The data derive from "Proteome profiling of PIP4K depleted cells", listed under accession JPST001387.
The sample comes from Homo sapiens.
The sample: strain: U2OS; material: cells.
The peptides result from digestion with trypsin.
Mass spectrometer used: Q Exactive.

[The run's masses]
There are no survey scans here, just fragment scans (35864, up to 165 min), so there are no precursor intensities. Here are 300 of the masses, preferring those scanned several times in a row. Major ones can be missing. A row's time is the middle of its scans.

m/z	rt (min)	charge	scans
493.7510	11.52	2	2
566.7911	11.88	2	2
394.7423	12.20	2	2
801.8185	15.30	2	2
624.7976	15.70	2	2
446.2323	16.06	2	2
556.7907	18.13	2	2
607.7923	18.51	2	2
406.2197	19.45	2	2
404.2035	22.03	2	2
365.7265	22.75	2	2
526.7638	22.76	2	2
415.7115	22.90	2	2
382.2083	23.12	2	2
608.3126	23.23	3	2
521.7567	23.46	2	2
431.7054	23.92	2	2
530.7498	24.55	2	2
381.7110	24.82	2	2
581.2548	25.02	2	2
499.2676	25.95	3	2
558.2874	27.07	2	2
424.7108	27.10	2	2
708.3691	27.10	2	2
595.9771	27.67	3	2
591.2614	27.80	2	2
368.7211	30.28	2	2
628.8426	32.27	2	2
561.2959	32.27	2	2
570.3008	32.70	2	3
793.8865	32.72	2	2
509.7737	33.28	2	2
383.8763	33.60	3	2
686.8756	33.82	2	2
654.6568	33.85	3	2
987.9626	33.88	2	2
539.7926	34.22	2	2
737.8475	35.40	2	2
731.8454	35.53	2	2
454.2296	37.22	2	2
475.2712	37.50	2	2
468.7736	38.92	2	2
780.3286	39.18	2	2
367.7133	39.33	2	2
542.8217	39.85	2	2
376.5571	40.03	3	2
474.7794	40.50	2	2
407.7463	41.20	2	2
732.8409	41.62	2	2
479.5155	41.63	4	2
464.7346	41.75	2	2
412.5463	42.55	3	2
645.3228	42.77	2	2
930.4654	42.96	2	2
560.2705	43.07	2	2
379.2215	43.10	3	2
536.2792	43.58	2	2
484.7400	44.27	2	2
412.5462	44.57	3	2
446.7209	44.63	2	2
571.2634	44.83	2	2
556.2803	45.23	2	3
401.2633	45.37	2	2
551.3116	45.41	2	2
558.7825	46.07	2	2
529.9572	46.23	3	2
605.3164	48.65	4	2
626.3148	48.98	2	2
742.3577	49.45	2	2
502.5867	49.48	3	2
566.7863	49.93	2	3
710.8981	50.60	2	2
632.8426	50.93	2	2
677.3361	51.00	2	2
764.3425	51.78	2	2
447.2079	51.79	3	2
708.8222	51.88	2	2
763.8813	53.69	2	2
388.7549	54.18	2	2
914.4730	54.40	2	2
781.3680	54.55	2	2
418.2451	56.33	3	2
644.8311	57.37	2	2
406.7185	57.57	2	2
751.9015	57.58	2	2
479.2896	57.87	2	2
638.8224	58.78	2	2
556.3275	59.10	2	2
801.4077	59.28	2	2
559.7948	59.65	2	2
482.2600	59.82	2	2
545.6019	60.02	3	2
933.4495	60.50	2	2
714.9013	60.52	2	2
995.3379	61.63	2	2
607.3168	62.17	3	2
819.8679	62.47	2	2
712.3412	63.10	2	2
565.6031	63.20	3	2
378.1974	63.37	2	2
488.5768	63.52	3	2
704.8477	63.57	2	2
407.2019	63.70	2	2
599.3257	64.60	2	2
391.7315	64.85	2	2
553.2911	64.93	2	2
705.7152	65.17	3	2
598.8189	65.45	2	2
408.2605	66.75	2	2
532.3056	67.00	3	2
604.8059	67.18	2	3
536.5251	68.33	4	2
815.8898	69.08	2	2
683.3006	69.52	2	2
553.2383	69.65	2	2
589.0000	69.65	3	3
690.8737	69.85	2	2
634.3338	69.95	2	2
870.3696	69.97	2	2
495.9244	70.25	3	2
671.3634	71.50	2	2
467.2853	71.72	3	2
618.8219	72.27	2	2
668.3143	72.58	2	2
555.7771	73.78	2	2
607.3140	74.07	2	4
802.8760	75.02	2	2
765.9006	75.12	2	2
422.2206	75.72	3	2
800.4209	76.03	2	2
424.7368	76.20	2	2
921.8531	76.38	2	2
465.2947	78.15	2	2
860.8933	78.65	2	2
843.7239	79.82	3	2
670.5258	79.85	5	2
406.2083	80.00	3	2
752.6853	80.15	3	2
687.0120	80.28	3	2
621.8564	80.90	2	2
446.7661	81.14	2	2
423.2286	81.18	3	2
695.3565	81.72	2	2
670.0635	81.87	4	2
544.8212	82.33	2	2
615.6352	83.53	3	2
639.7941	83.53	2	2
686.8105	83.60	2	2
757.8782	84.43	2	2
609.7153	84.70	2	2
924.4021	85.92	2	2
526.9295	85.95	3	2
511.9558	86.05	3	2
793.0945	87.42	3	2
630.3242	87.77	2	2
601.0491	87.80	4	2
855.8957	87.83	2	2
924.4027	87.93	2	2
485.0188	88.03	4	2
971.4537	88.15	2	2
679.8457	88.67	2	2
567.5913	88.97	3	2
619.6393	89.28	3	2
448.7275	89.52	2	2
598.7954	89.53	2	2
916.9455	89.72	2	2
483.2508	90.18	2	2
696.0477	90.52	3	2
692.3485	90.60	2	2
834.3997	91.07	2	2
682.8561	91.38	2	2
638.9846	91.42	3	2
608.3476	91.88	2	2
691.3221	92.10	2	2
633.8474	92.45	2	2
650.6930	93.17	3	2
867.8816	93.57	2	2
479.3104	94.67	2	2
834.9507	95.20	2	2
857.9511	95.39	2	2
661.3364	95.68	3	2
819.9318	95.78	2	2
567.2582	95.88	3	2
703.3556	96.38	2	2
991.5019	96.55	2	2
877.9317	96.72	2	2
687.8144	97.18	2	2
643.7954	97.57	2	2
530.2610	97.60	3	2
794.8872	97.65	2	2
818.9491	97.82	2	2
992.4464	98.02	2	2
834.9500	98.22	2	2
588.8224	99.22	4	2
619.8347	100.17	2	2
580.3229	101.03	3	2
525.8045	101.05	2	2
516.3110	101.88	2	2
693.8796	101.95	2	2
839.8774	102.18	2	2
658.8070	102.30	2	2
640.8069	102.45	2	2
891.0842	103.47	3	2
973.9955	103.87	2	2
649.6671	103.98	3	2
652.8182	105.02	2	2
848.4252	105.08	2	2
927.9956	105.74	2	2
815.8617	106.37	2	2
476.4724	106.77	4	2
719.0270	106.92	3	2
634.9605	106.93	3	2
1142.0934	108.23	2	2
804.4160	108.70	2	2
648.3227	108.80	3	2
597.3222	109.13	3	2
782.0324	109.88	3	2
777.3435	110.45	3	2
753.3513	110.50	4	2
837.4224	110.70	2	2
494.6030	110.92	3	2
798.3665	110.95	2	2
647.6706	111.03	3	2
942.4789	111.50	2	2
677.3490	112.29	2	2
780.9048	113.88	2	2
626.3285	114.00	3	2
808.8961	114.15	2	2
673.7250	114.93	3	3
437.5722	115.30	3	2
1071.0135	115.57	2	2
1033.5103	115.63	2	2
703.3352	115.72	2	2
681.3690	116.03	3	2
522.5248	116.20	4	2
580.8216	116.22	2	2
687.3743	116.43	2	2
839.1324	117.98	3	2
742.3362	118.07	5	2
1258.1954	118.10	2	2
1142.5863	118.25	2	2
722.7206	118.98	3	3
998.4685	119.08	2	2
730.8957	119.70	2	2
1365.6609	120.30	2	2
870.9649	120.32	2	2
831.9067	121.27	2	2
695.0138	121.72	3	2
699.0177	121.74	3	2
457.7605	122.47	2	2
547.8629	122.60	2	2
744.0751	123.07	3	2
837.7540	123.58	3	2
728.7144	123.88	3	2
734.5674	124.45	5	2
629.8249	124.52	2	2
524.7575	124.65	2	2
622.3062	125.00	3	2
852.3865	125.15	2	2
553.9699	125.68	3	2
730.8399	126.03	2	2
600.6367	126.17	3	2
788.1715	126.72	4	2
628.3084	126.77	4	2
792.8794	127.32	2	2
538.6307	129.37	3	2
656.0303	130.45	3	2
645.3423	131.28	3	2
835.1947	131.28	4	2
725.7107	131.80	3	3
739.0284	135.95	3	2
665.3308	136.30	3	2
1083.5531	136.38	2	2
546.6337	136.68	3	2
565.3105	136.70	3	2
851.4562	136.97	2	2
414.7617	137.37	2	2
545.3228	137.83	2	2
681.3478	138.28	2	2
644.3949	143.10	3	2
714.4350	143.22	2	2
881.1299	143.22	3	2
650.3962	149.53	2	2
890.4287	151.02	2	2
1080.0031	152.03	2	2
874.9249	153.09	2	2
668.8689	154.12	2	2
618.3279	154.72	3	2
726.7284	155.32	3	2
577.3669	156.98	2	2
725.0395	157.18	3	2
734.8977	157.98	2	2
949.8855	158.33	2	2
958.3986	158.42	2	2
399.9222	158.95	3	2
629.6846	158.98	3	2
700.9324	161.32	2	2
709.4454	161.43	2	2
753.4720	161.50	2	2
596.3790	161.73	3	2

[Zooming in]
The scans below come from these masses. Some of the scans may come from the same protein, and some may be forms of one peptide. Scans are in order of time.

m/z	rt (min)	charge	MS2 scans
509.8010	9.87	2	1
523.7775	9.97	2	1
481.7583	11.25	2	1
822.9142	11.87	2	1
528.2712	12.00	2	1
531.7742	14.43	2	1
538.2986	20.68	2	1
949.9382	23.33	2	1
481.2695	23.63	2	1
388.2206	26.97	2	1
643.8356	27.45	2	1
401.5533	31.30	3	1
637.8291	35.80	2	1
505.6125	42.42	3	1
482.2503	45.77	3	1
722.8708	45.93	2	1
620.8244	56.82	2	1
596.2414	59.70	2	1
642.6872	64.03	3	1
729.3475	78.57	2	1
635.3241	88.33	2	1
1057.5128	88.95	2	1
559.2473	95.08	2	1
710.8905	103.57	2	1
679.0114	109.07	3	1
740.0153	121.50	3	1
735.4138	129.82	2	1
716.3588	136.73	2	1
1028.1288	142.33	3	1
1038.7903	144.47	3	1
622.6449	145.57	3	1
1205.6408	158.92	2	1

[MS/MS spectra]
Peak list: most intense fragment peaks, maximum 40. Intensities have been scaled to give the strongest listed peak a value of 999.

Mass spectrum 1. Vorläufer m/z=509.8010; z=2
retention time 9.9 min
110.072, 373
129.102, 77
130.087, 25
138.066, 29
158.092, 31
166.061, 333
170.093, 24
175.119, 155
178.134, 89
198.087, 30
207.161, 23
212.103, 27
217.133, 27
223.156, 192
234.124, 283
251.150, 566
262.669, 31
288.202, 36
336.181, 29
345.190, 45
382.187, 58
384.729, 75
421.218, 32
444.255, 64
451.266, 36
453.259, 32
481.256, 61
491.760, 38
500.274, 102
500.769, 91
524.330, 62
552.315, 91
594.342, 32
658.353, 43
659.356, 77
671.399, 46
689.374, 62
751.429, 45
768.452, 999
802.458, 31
Shortlist:
#1 LHPFHVIR (99%)
Interpreted peaks:
- y1, 175.119
- y2, 288.202
- y4, 524.330
- y4^2, 262.669
- y5, 671.399
- y6, 768.452
- y6^2, 384.729
- y7^2, 453.259
- b2, 251.150
- y1-NH3, 158.092
- y6-NH3, 751.429
- a2, 223.156
- int(HPF), 382.187
- int(PFHV), 481.256
- int(PFHVI), 594.342
- Imm-H, 110.072

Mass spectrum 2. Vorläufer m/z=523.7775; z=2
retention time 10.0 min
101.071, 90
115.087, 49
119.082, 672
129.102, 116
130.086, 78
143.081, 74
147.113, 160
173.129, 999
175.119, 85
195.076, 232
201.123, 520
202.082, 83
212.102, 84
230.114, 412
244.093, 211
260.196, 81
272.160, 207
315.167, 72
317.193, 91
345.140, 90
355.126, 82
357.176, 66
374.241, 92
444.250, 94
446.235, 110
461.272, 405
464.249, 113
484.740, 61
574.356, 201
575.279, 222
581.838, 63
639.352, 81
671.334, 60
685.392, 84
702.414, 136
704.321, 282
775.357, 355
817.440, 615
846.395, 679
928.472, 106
Shortlist:
#1 TQDQISNIK (99%)
Interpreted peaks:
- y1, 147.113
- y2, 260.196
- y3, 374.241
- y4, 461.272
- y5, 574.356
- y6, 702.414
- y7, 817.440
- b2, 230.114
- b3, 345.140
- y1-H2O, 129.102
- y1-NH3, 130.086
- y4-NH3, 444.250
- y6-NH3, 685.392
- y8-NH3, 928.472
- y8-H2O^2, 464.249
- b2-H2O, 212.102
- int(ISN), 315.167
- int(DQI), 357.176
- Imm-Q, 101.071

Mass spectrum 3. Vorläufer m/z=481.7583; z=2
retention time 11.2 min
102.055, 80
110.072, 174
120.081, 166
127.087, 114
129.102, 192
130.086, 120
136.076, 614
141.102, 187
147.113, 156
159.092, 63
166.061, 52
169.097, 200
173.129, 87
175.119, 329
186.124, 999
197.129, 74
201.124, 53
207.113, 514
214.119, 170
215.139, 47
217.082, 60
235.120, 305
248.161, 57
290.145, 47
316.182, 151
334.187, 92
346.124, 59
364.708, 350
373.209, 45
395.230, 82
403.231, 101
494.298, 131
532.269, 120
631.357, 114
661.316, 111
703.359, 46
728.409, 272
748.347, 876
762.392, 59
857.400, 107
Shortlist:
#1 AYPHVFTK (95%)
Interpreted peaks:
- y1, 147.113
- y2, 248.161
- y3, 395.230
- y4, 494.298
- y5, 631.357
- y5^2, 316.182
- y6, 728.409
- y6^2, 364.708
- y1-H2O, 129.102
- y1-NH3, 130.086
- a2, 207.113
- int(PHV), 334.187
- Imm-H, 110.072
- Imm-F, 120.081
- Imm-Y, 136.076

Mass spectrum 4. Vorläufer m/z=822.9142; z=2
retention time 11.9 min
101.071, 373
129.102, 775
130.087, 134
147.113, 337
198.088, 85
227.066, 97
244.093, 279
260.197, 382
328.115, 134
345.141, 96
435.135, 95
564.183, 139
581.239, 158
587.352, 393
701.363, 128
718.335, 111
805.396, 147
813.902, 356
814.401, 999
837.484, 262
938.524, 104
Shortlist:
#1 QDTSSSTTHLAQQLK (99%)
Interpreted peaks:
- y1, 147.113
- y2, 260.197
- y5, 587.352
- b2, 244.093
- b3, 345.141
- y1-H2O, 129.102
- y1-NH3, 130.087
- b2-NH3, 227.066
- b3-NH3, 328.115
- a1, 101.071
- precursor-H2O^2, 813.902
- precursor-NH3^2, 814.401

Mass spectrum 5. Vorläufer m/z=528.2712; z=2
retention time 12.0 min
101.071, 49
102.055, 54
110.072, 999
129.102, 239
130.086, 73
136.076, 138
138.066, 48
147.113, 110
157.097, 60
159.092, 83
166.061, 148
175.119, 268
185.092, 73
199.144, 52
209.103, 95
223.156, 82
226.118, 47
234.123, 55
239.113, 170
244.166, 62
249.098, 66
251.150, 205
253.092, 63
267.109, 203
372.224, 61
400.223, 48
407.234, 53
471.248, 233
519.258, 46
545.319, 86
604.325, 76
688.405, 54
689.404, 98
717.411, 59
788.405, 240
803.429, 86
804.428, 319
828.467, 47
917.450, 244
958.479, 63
Shortlist:
#1 PSMNIQTHK (50%)
#2 other (50%)
Interpreted peaks:
- y1, 147.113
- y8, 958.479
- b2, 185.092
- y1-H2O, 129.102
- y1-NH3, 130.086
- a2, 157.097
- precursor-H2O^2, 519.258
- Imm-Q, 101.071
- Imm-H, 110.072

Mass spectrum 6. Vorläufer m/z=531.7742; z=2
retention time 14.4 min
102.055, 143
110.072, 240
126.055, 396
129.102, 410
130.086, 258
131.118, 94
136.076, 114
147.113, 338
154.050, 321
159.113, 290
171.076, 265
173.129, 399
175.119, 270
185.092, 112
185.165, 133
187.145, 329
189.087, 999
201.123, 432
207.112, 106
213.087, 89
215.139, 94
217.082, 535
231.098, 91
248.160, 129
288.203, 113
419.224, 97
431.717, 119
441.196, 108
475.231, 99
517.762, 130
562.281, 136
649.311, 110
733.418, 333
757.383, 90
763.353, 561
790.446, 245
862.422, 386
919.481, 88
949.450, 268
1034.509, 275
Shortlist:
#1 LSVNSHFMK (99%)
Interpreted peaks:
- y1, 147.113
- y4, 562.281
- y5, 649.311
- y6, 763.353
- y7, 862.422
- y7^2, 431.717
- y8, 949.450
- y8^2, 475.231
- b2, 201.123
- y1-H2O, 129.102
- y1-NH3, 130.086
- a2, 173.129
- Imm-H, 110.072

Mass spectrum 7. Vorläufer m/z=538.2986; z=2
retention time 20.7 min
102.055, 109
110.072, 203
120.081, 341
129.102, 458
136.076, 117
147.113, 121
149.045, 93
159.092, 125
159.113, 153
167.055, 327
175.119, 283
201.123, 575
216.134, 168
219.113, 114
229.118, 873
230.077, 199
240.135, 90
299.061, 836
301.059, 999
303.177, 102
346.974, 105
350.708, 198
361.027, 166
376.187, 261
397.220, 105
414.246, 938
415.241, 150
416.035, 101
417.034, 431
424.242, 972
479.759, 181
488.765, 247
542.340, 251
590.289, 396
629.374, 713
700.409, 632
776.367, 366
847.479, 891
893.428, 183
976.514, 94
Shortlist:
#1 VEFASKPAAR (99%)
Interpreted peaks:
- y1, 175.119
- y4, 414.246
- y5, 542.340
- y6, 629.374
- y7, 700.409
- y7^2, 350.708
- y8, 847.479
- y8^2, 424.242
- y9, 976.514
- y9^2, 488.765
- b2, 229.118
- b3, 376.187
- y4-NH3, 397.220
- y8-H2O^2, 415.241
- y9-H2O^2, 479.759
- a2, 201.123
- int(SK), 216.134
- int(FA), 219.113
- int(PAA), 240.135
- Imm-E, 102.055
- Imm-F, 120.081

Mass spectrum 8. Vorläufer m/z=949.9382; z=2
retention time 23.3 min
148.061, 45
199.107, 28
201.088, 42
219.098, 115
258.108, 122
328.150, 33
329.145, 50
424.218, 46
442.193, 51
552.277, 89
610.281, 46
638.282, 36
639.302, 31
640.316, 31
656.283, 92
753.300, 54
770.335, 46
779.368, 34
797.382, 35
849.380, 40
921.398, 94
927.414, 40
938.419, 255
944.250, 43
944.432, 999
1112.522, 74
Shortlist: unknown

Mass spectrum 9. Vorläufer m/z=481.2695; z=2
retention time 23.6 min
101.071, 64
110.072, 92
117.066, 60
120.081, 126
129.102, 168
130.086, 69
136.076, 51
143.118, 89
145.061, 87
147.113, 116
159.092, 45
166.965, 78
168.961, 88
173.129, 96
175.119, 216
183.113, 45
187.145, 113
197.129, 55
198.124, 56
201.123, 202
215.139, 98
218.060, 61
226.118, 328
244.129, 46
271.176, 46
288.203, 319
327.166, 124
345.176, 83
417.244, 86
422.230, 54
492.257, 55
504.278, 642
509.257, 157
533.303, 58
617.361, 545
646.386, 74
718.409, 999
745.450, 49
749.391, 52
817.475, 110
Shortlist:
#1 GSVTLSEIR (99%)
Interpreted peaks:
- y1, 175.119
- y2, 288.203
- y3, 417.244
- y4, 504.278
- y5, 617.361
- y6, 718.409
- y7, 817.475
- b2, 145.061
- b3, 244.129
- b4, 345.176
- y2-NH3, 271.176
- b3-H2O, 226.118
- b4-H2O, 327.166
- a2, 117.066
- int(VT-CO), 173.129
- int(VT-H2O), 183.113
- int(TL-CO), 187.145
- int(TL-H2O), 197.129
- int(VT), 201.123
- int(TL), 215.139

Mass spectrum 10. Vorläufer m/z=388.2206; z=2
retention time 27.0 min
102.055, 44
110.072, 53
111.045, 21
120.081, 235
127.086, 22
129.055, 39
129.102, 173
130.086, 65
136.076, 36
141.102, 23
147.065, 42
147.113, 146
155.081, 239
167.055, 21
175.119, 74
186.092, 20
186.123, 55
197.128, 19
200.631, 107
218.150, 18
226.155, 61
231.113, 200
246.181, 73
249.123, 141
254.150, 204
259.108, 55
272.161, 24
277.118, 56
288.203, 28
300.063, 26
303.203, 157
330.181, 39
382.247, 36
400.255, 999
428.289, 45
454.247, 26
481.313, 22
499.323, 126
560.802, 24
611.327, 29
Shortlist:
#1 EFVPGVK (99%)
Interpreted peaks:
- y1, 147.113
- y2, 246.181
- y3, 303.203
- y4, 400.255
- y4^2, 200.631
- y5, 499.323
- b2, 277.118
- y1-H2O, 129.102
- y1-NH3, 130.086
- y4-H2O, 382.247
- b2-H2O, 259.108
- a1, 102.055
- a2, 249.123
- int(PG-CO), 127.086
- int(PG), 155.081
- int(VP), 197.128
- int(VPG), 254.150
- Imm-F, 120.081

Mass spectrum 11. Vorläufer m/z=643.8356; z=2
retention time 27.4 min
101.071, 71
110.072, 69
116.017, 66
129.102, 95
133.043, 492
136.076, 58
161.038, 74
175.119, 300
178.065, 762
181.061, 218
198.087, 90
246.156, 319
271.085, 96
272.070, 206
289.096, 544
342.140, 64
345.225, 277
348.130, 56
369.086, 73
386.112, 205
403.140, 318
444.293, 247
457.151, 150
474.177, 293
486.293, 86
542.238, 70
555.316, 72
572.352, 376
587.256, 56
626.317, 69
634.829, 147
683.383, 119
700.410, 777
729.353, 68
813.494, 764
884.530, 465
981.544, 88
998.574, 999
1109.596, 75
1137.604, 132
Shortlist:
#1 C(cam)QNALQQVVAR (99%)
Interpreted peaks:
- y1, 175.119
- y2, 246.156
- y3, 345.225
- y4, 444.293
- y5, 572.352
- y6, 700.410
- y7, 813.494
- y8, 884.530
- y9, 998.574
- b2, 289.096
- b3, 403.140
- b4, 474.177
- b5, 587.256
- y6-NH3, 683.383
- y9-NH3, 981.544
- b2-H2O, 271.085
- b2-NH3, 272.070
- b3-NH3, 386.112
- b4-NH3, 457.151
- a1, 133.043
- precursor-H2O^2, 634.829
- Imm-Q, 101.071

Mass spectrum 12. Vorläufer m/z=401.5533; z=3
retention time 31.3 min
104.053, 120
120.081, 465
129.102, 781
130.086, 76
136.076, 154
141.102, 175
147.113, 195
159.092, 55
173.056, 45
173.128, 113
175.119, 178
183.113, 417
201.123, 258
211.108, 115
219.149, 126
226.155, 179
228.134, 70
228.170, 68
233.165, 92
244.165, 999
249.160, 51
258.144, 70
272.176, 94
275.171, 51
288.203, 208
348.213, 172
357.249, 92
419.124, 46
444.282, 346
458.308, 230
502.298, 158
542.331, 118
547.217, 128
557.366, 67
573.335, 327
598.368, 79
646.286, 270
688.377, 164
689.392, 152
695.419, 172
Shortlist:
#1 VKGDMDISLPK (99%)
Interpreted peaks:
- y1, 147.113
- y2, 244.165
- y3, 357.249
- y4, 444.282
- y5, 557.366
- b2, 228.170
- b6, 646.286
- y1-H2O, 129.102
- y1-NH3, 130.086
- y2-H2O, 226.155
- int(GDMD), 419.124
- Imm-M, 104.053

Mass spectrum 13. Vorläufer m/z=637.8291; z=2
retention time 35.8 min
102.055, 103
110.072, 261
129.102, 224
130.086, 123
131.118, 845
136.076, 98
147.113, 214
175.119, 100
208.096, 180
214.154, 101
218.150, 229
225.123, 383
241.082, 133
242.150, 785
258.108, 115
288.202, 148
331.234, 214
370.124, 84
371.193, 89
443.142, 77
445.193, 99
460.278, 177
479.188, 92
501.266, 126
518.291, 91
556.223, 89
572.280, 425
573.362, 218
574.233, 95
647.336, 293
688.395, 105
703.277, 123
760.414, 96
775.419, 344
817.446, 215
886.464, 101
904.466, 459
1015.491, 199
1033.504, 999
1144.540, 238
Shortlist:
#1 LQEESDLELAK (99%)
Interpreted peaks:
- y1, 147.113
- y2, 218.150
- y3, 331.234
- y4, 460.278
- y5, 573.362
- y6, 688.395
- y7, 775.419
- y8, 904.466
- y9, 1033.504
- b2, 242.150
- b3, 371.193
- y1-H2O, 129.102
- y1-NH3, 130.086
- y9-H2O, 1015.491
- y10-NH3, 1144.540
- y10-H2O^2, 572.280
- b2-NH3, 225.123
- a2, 214.154
- int(QE), 258.108
- int(ESDL), 445.193
- Imm-E, 102.055

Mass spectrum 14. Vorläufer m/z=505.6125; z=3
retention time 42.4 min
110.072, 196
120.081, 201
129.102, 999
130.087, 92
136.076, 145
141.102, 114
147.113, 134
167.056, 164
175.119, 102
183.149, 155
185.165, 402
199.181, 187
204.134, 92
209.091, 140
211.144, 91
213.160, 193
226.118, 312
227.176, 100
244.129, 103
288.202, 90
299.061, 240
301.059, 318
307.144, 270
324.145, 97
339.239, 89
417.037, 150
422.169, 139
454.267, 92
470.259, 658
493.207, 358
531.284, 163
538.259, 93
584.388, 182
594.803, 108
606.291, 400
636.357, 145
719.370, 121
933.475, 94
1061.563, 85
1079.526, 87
Shortlist:
#1 DKPLKDVIIADCGK (99%)
Interpreted peaks:
- y1, 147.113
- y2, 204.134
- y3, 307.144
- y4, 422.169
- y5, 493.207
- y6, 606.291
- y7, 719.370
- y9, 933.475
- y10, 1061.563
- y10^2, 531.284
- y12^2, 636.357
- b2, 244.129
- b4, 454.267
- y1-H2O, 129.102
- y1-NH3, 130.087
- b2-H2O, 226.118
- int(KPL), 339.239

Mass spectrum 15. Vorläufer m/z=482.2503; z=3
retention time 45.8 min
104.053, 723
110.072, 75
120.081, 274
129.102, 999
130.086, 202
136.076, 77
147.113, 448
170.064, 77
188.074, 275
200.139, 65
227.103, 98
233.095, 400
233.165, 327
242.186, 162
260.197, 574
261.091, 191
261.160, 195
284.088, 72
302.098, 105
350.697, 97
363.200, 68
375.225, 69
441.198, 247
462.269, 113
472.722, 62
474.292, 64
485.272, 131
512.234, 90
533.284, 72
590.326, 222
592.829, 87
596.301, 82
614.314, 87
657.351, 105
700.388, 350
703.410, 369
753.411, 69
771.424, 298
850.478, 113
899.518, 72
Shortlist:
#1 MEGDLKAPEVDIK (99%)
Interpreted peaks:
- y1, 147.113
- y2, 260.197
- y3, 375.225
- y4, 474.292
- y6, 700.388
- y6^2, 350.697
- y7, 771.424
- y8, 899.518
- y11^2, 592.829
- y12^2, 657.351
- b2, 261.091
- y1-H2O, 129.102
- y1-NH3, 130.086
- y2-H2O, 242.186
- y7-H2O, 753.411
- a2, 233.095
- int(KA), 200.139
- int(PE), 227.103
- int(EGD-H2O), 284.088
- int(EGD), 302.098
- int(PEVD), 441.198
- Imm-M, 104.053

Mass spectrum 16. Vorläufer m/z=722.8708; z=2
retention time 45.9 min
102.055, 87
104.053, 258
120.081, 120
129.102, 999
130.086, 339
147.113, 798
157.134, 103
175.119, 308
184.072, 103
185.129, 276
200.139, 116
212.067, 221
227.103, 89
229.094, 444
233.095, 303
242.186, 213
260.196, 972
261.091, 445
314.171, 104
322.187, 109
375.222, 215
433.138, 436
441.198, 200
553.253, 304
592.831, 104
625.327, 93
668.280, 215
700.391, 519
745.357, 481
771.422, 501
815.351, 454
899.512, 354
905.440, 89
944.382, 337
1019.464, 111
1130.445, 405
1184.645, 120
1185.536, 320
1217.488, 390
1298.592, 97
The same neutral mass as scan 15, at another charge and at about the same time. Recurring here: that scan's b2, y1, y2, y3, y6, y7, y8 and y11^2.
Shortlist:
#1 MEGDLKAPEVDIK (99%)
Interpreted peaks:
- y1, 147.113
- y2, 260.196
- y3, 375.222
- y6, 700.391
- y7, 771.422
- y8, 899.512
- y11, 1184.645
- y11^2, 592.831
- b2, 261.091
- b4, 433.138
- b7, 745.357
- b11, 1185.536
- y1-H2O, 129.102
- y1-NH3, 130.086
- y2-H2O, 242.186
- a2, 233.095
- int(KA), 200.139
- int(PE), 227.103
- int(PEVD), 441.198
- Imm-E, 102.055
- Imm-M, 104.053
Likely interfering peptide: NNSGEEFDC(cam)AFR, 2+, precursor 723.29. Ions: y1 175.119, b2 229.094, y2 322.187, y4 553.253, y5 668.280, y6 815.351, y10 1217.488

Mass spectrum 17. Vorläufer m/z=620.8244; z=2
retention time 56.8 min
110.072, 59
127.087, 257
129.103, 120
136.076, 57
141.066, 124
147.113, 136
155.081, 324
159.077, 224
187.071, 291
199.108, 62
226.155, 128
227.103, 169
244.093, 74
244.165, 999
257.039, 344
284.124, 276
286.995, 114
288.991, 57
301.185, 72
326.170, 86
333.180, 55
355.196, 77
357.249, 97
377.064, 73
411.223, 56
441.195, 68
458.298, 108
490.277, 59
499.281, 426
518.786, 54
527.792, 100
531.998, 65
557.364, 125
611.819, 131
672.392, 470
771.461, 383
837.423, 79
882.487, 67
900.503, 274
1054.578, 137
Shortlist:
#1 GEGPEVDVTLPK (99%)
Interpreted peaks:
- y1, 147.113
- y2, 244.165
- y3, 357.249
- y4, 458.298
- y5, 557.364
- y6, 672.392
- y7, 771.461
- y8, 900.503
- y9^2, 499.281
- y10, 1054.578
- y10^2, 527.792
- b2, 187.071
- b3, 244.093
- y1-H2O, 129.103
- y2-H2O, 226.155
- y8-H2O, 882.487
- y9-H2O^2, 490.277
- y10-H2O^2, 518.786
- a2, 159.077
- precursor-H2O^2, 611.819
- int(GP-CO), 127.087
- int(GP), 155.081
- int(PE-CO), 199.108
- int(PE), 227.103
- int(EGP), 284.124
- int(PEV), 326.170
- int(PEVD), 441.195

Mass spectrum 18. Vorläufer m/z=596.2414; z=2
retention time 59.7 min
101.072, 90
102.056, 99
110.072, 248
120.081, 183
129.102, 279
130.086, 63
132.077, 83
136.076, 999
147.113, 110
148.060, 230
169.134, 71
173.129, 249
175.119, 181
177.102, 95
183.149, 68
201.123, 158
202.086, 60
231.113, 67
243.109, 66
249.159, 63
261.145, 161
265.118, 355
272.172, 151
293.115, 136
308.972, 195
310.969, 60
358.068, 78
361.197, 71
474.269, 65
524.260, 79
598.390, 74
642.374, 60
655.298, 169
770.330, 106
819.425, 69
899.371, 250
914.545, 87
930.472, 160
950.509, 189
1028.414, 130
Shortlist:
#1 YEEDMYWR (99%)
Interpreted peaks:
- y1, 175.119
- y2, 361.197
- y3, 524.260
- y4, 655.298
- y5, 770.330
- y6, 899.371
- y7, 1028.414
- b2, 293.115
- a2, 265.118
- Imm-E, 102.056
- Imm-Y, 136.076

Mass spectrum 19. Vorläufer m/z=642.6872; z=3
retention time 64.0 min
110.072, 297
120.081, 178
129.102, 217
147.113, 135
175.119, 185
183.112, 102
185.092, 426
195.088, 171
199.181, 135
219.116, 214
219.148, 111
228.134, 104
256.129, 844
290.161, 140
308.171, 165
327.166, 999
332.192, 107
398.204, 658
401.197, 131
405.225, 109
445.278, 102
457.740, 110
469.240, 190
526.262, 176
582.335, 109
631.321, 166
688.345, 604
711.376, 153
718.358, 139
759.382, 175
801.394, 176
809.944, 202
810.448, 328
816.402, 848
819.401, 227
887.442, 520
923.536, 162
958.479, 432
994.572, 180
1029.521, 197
Shortlist:
#1 HGLPPSETIAIVEHINAK (99%)
Interpreted peaks:
- y1, 147.113
- y3, 332.192
- y4, 445.278
- y5, 582.335
- y6, 711.376
- y7, 810.448
- y8, 923.536
- y9, 994.572
- y15^2, 809.944
- b2, 195.088
- b3, 308.171
- b4, 405.225
- b7, 718.358
- b8, 819.401
- y1-H2O, 129.102
- b3-H2O, 290.161
- b8-H2O, 801.394
- b8-H2O^2, 401.197
- b9-H2O^2, 457.740
- Imm-H, 110.072

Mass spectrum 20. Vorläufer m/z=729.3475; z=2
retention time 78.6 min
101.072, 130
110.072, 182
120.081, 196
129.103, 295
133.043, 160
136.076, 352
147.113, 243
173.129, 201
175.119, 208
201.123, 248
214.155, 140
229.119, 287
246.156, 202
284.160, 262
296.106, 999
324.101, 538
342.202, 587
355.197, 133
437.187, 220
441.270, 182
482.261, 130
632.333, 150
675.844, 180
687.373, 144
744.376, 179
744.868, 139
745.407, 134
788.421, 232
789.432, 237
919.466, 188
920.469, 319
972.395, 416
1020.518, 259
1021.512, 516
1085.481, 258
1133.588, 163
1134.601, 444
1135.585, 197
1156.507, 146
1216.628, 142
Shortlist:
#1 ISTAIDDMEAYTK (99%)
Interpreted peaks:
- y1, 147.113
- y4, 482.261
- y8, 972.395
- y9, 1085.481
- y10, 1156.507
- b2, 201.123
- y1-H2O, 129.103
- b3-H2O, 284.160
- b4-H2O, 355.197
- a2, 173.129
- Imm-Y, 136.076

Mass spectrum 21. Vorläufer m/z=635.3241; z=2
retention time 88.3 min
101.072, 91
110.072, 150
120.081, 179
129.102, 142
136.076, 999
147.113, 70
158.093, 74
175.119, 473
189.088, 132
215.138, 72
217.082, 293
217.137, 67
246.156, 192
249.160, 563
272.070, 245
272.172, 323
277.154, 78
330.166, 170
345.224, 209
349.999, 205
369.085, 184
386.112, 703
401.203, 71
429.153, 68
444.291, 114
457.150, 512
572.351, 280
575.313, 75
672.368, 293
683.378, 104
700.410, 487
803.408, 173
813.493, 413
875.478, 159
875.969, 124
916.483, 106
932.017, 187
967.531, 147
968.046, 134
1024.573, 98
Shortlist:
#1 C(cam)Q(-nh3)NALQQVVAR (45%)
#2 C(cam)QN(-nh3)ALQQVVAR (30%)
#3 other (25%)
Positional isomers that this scan does not fully resolve.
Interpreted peaks (first sequence):
- y1, 175.119
- y2, 246.156
- y3, 345.224
- y4, 444.291
- y5, 572.351
- y6, 700.410
- y7, 813.493
- b2, 272.070
- b3, 386.112
- b4, 457.150
- y1-NH3, 158.093
- y6-NH3, 683.378
- b3-NH3, 369.085
- a4, 429.153
- Imm-Q, 101.072

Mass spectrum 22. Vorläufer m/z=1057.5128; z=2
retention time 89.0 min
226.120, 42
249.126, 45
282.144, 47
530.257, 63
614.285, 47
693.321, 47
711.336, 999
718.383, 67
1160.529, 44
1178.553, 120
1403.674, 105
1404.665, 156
Shortlist:
#1 SSVWGPPDAC(cam)RGDLRDVAR (60%)
#2 other (40%)
Interpreted peaks:
- y12, 1403.674
- b6, 614.285
- b7, 711.336

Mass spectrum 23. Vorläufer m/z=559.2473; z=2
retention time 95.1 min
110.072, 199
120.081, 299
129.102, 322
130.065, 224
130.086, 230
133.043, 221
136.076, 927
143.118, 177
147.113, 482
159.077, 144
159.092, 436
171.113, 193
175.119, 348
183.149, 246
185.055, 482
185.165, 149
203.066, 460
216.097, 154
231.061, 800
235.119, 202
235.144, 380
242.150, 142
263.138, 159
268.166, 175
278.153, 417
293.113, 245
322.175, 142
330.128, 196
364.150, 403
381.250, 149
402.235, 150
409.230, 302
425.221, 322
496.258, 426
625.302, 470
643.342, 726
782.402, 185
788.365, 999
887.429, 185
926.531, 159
Shortlist:
#1 DDVYEAFMK (99%)
Interpreted peaks:
- y1, 147.113
- y2, 278.153
- y3, 425.221
- y4, 496.258
- y5, 625.302
- y6, 788.365
- y7, 887.429
- b2, 231.061
- b3, 330.128
- y1-H2O, 129.102
- y1-NH3, 130.086
- a2, 203.066
- int(VY-CO), 235.144
- int(VY), 263.138
- int(YE), 293.113
- int(YEA), 364.150
- Imm-F, 120.081
- Imm-Y, 136.076

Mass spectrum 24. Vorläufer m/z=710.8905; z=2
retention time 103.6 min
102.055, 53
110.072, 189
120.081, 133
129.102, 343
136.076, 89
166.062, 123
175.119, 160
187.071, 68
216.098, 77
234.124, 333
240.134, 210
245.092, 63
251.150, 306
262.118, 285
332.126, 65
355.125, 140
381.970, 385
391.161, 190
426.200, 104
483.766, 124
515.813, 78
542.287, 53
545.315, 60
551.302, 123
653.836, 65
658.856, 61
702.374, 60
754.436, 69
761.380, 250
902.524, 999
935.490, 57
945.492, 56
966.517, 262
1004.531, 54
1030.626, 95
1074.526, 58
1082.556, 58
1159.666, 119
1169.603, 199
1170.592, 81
Shortlist:
#1 NFEKPFLWLAR (99%)
Interpreted peaks:
- y1, 175.119
- y4, 545.315
- y7, 902.524
- y8, 1030.626
- y8^2, 515.813
- y9, 1159.666
- b2, 262.118
- b3, 391.161
- b2-NH3, 245.092
- a2, 234.124
- precursor-NH3^2, 702.374
- Imm-E, 102.055
- Imm-F, 120.081

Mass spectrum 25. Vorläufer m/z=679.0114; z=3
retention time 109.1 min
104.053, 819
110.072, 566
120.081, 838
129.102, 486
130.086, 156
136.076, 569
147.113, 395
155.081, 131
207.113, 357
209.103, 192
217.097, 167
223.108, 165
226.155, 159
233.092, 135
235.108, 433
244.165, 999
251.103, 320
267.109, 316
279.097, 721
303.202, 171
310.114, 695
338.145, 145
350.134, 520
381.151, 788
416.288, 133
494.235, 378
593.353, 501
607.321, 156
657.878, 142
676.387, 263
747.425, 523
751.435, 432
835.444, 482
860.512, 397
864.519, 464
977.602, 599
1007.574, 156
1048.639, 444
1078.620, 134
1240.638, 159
Shortlist:
#1 FSMPGFKGEGPEVDVTLPK (90%)
Interpreted peaks:
- y1, 147.113
- y2, 244.165
- y12, 1240.638
- y16^2, 835.444
- b2, 235.108
- y1-H2O, 129.102
- y1-NH3, 130.086
- y2-H2O, 226.155
- b2-H2O, 217.097
- a2, 207.113
- Imm-M, 104.053
- Imm-F, 120.081

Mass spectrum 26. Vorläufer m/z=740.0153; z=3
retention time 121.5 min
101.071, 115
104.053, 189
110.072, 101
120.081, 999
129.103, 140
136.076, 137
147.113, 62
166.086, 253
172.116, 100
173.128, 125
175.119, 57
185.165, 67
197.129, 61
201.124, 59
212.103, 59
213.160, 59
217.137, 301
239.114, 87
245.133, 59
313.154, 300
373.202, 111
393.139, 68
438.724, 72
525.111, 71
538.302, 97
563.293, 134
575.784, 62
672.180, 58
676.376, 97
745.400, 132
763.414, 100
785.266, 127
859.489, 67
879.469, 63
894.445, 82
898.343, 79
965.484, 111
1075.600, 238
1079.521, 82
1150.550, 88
Shortlist:
#1 HTGPGILSMANAGPNTNGSQFF (90%)
Interpreted peaks:
- y1, 166.086
- y2, 313.154
- b2, 239.114
- b6, 563.293
- b7, 676.376
- b8, 763.414
- b9, 894.445
- b10, 965.484
- b11, 1079.521
- b12^2, 575.784
- b8-H2O, 745.400
- b8-H2O^2, 373.202
- b9-H2O^2, 438.724
- int(LS-CO), 173.128
- int(LS), 201.124
- int(PN), 212.103
- Imm-Q, 101.071
- Imm-M, 104.053
- Imm-H, 110.072
- Imm-F, 120.081

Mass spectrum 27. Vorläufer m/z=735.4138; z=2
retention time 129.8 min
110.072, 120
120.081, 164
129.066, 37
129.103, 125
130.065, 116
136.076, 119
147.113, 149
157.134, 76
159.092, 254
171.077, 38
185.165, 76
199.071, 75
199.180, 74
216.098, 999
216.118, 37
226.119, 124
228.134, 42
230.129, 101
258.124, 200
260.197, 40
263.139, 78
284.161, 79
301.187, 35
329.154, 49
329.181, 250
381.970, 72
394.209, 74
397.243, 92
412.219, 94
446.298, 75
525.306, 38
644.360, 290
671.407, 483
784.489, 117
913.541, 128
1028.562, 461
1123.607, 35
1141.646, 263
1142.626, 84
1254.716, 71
Shortlist:
#1 TNLLDELPQSVLK (99%)
Interpreted peaks:
- y1, 147.113
- y2, 260.197
- y4, 446.298
- y6, 671.407
- y7, 784.489
- y8, 913.541
- y9, 1028.562
- y10, 1141.646
- b2, 216.098
- b3, 329.181
- y1-H2O, 129.103
- b2-NH3, 199.071
- a3, 301.187
- int(PQ), 226.119
- int(NL), 228.134
- int(PQSV), 412.219
- int(PQSVL), 525.306

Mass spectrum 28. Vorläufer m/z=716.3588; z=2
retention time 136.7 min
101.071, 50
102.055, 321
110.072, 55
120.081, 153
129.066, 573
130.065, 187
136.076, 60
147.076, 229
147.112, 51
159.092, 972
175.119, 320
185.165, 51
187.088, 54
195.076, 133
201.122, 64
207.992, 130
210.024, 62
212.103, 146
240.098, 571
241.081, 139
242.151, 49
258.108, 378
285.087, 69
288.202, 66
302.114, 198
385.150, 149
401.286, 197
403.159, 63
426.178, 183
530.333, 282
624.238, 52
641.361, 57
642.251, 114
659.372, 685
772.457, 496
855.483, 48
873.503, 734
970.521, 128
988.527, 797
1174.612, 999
Shortlist:
#1 EQWDTIEELIR (99%)
Interpreted peaks:
- y1, 175.119
- y2, 288.202
- y3, 401.286
- y4, 530.333
- y5, 659.372
- y6, 772.457
- y7, 873.503
- y8, 988.527
- y9, 1174.612
- b2, 258.108
- y5-H2O, 641.361
- y7-H2O, 855.483
- y8-H2O, 970.521
- b2-H2O, 240.098
- b2-NH3, 241.081
- b3-H2O, 426.178
- b5-H2O, 642.251
- a1, 102.055
- int(WD), 302.114
- int(WDT-H2O), 385.150
- int(WDT), 403.159
- Imm-Q, 101.071
- Imm-W, 159.092

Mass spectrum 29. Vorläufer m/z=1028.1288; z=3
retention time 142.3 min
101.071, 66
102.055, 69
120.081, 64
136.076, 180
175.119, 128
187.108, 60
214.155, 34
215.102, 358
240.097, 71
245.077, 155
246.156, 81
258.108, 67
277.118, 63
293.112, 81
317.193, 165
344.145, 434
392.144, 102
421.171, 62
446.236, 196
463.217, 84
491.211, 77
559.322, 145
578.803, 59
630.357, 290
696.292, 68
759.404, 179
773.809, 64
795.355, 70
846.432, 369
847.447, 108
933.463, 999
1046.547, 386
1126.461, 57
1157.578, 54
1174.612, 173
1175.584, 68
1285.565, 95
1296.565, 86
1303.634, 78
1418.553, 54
Shortlist:
#1 VDEFPLC(cam)GHMVSDEYEQLSSEALEAAR (99%)
Interpreted peaks:
- y1, 175.119
- y2, 246.156
- y3, 317.193
- y4, 446.236
- y5, 559.322
- y6, 630.357
- y7, 759.404
- y8, 846.432
- y9, 933.463
- y10, 1046.547
- y11, 1174.612
- y12, 1303.634
- b2, 215.102
- b3, 344.145
- b4, 491.211
- b11, 1285.565
- y11-NH3, 1157.578
- y11-H2O^2, 578.803
- a2, 187.108
- a4, 463.217
- int(EQ-H2O), 240.097
- int(DE), 245.077
- int(EQ), 258.108
- int(EF), 277.118
- int(EY), 293.112
- int(DEF), 392.144
- int(YEQ), 421.171
- int(PLC(cam)GHM), 696.292
- Imm-Q, 101.071
- Imm-E, 102.055
- Imm-F, 120.081
- Imm-Y, 136.076

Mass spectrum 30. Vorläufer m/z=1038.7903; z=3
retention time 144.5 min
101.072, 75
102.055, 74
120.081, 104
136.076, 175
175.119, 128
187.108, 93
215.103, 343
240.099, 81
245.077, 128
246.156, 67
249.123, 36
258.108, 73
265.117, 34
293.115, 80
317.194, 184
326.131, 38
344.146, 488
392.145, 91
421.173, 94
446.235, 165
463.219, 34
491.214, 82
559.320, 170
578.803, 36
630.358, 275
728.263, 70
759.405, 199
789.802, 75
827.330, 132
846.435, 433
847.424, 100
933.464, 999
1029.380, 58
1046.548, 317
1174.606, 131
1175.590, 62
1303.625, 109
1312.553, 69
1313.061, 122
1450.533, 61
Compared with scan 29, this peptide measures about 31.98 Da heavier. Shared peaks include that scan's y4, y5, y6, y7, y8, y9, y10 and y11.
Shortlist:
#1 VDEFPLC(cam)GHM(diox)VSDEYEQLSSEALEAAR (80%)
#2 other (20%)
Interpreted peaks:
- y1, 175.119
- y2, 246.156
- y3, 317.194
- y4, 446.235
- y5, 559.320
- y6, 630.358
- y7, 759.405
- y8, 846.435
- y9, 933.464
- y10, 1046.548
- y11, 1174.606
- b2, 215.103
- b3, 344.146
- b4, 491.214
- y11-H2O^2, 578.803
- b3-H2O, 326.131
- a2, 187.108
- a4, 463.219
- int(EQ-H2O), 240.099
- int(DE), 245.077
- int(EQ), 258.108
- int(EY-CO), 265.117
- int(EY), 293.115
- int(DEF), 392.145
- int(YEQ), 421.173
- Imm-Q, 101.072
- Imm-E, 102.055
- Imm-F, 120.081
- Imm-Y, 136.076

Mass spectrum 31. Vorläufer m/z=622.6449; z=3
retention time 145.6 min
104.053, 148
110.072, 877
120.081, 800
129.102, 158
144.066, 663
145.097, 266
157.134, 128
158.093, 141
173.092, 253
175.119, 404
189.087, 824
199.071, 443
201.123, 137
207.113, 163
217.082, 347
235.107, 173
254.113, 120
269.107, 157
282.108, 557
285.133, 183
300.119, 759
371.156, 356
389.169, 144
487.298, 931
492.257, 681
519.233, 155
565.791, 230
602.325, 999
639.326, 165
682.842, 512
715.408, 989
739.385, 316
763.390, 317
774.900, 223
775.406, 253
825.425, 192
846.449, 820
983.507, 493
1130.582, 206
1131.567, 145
Shortlist: no confident match

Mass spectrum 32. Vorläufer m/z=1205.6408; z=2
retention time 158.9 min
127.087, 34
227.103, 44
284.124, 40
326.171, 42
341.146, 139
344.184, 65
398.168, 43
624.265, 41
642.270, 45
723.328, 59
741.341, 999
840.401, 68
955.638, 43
Shortlist:
#1 M(ox)QHSLAGQTYAVPLIQPDLRR (60%)
#2 other (40%)
Interpreted peaks:
- b7, 741.341
- b7-H2O, 723.328
- int(PDL), 326.171
- int(QPD), 341.146

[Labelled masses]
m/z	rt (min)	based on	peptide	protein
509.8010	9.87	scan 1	LHPFHVIR	RPL10 (or a close relative)
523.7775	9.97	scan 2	TQDQISNIK	LASP1
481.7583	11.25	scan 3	AYPHVFTK	UQCRQ
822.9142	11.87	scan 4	QDTSSSTTHLAQQLK	ANLN
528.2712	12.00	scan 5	PSMNIQTHK (uncertain)	AHNAK, if the peptide is right
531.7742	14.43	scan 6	LSVNSHFMK	NDUFAB1
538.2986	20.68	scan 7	VEFASKPAAR	SFPQ
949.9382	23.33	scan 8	unassigned	-
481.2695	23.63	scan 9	GSVTLSEIR	ANLN
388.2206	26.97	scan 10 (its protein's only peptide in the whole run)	EFVPGVK	PAIP2 (or a close relative) (rests on one peptide)
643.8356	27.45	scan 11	C(cam)QNALQQVVAR	GFPT1
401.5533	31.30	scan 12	VKGDMDISLPK	AHNAK
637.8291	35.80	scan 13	LQEESDLELAK	EIF3J
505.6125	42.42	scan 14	DKPLKDVIIADCGK	PPIB
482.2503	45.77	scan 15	MEGDLKAPEVDIK	AHNAK
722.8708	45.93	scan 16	MEGDLKAPEVDIK	AHNAK
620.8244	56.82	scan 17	GEGPEVDVTLPK	AHNAK
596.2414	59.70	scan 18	YEEDMYWR	ZFR
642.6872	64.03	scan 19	HGLPPSETIAIVEHINAK	PLPBP
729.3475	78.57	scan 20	ISTAIDDMEAYTK	SAMHD1
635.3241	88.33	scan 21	C(cam)Q(-nh3)NALQQVVAR (only a guess)	GFPT1, if the peptide is right
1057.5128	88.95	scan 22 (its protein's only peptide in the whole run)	SSVWGPPDAC(cam)RGDLRDVAR (uncertain)	MIIP, if the peptide is right (rests on one peptide)
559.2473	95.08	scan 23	DDVYEAFMK	WBP11
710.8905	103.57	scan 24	NFEKPFLWLAR	RAN
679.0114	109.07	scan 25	FSMPGFKGEGPEVDVTLPK	AHNAK
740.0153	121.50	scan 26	HTGPGILSMANAGPNTNGSQFF	PPIA
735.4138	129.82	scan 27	TNLLDELPQSVLK	VRK2
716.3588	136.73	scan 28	EQWDTIEELIR	DECR1
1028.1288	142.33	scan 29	VDEFPLC(cam)GHMVSDEYEQLSSEALEAAR	RPL10
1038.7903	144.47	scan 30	VDEFPLC(cam)GHM(diox)VSDEYEQLSSEALEAAR (uncertain)	RPL10, if the peptide is right
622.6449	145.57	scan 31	unassigned	-
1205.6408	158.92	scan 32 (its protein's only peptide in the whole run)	M(ox)QHSLAGQTYAVPLIQPDLRR (uncertain)	WASH2P (or a close relative), if the peptide is right (rests on one peptide)

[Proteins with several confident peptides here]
- Scans 1 and 29: 2 peptides of Large ribosomal subunit protein uL16 (RPL10, P27635). These scans cover residues 43-69 and 91-98 of its 214 residues. 1 of the peptides could also come from a close relative. Scan 30 may belong here too.
- Scans 4 and 9: 2 peptides of Anillin (ANLN, Q9NQW6). These scans cover residues 414-428 and 802-810 of its 1124 residues.
- Scans 12, 15, 16, 17 and 25: 4 peptides of Neuroblast differentiation-associated protein AHNAK (AHNAK, Q09666). These scans cover residues 3610-3628, 4026-4038 and 4607-4617 of its 5890 residues. Scan 5 may belong here too.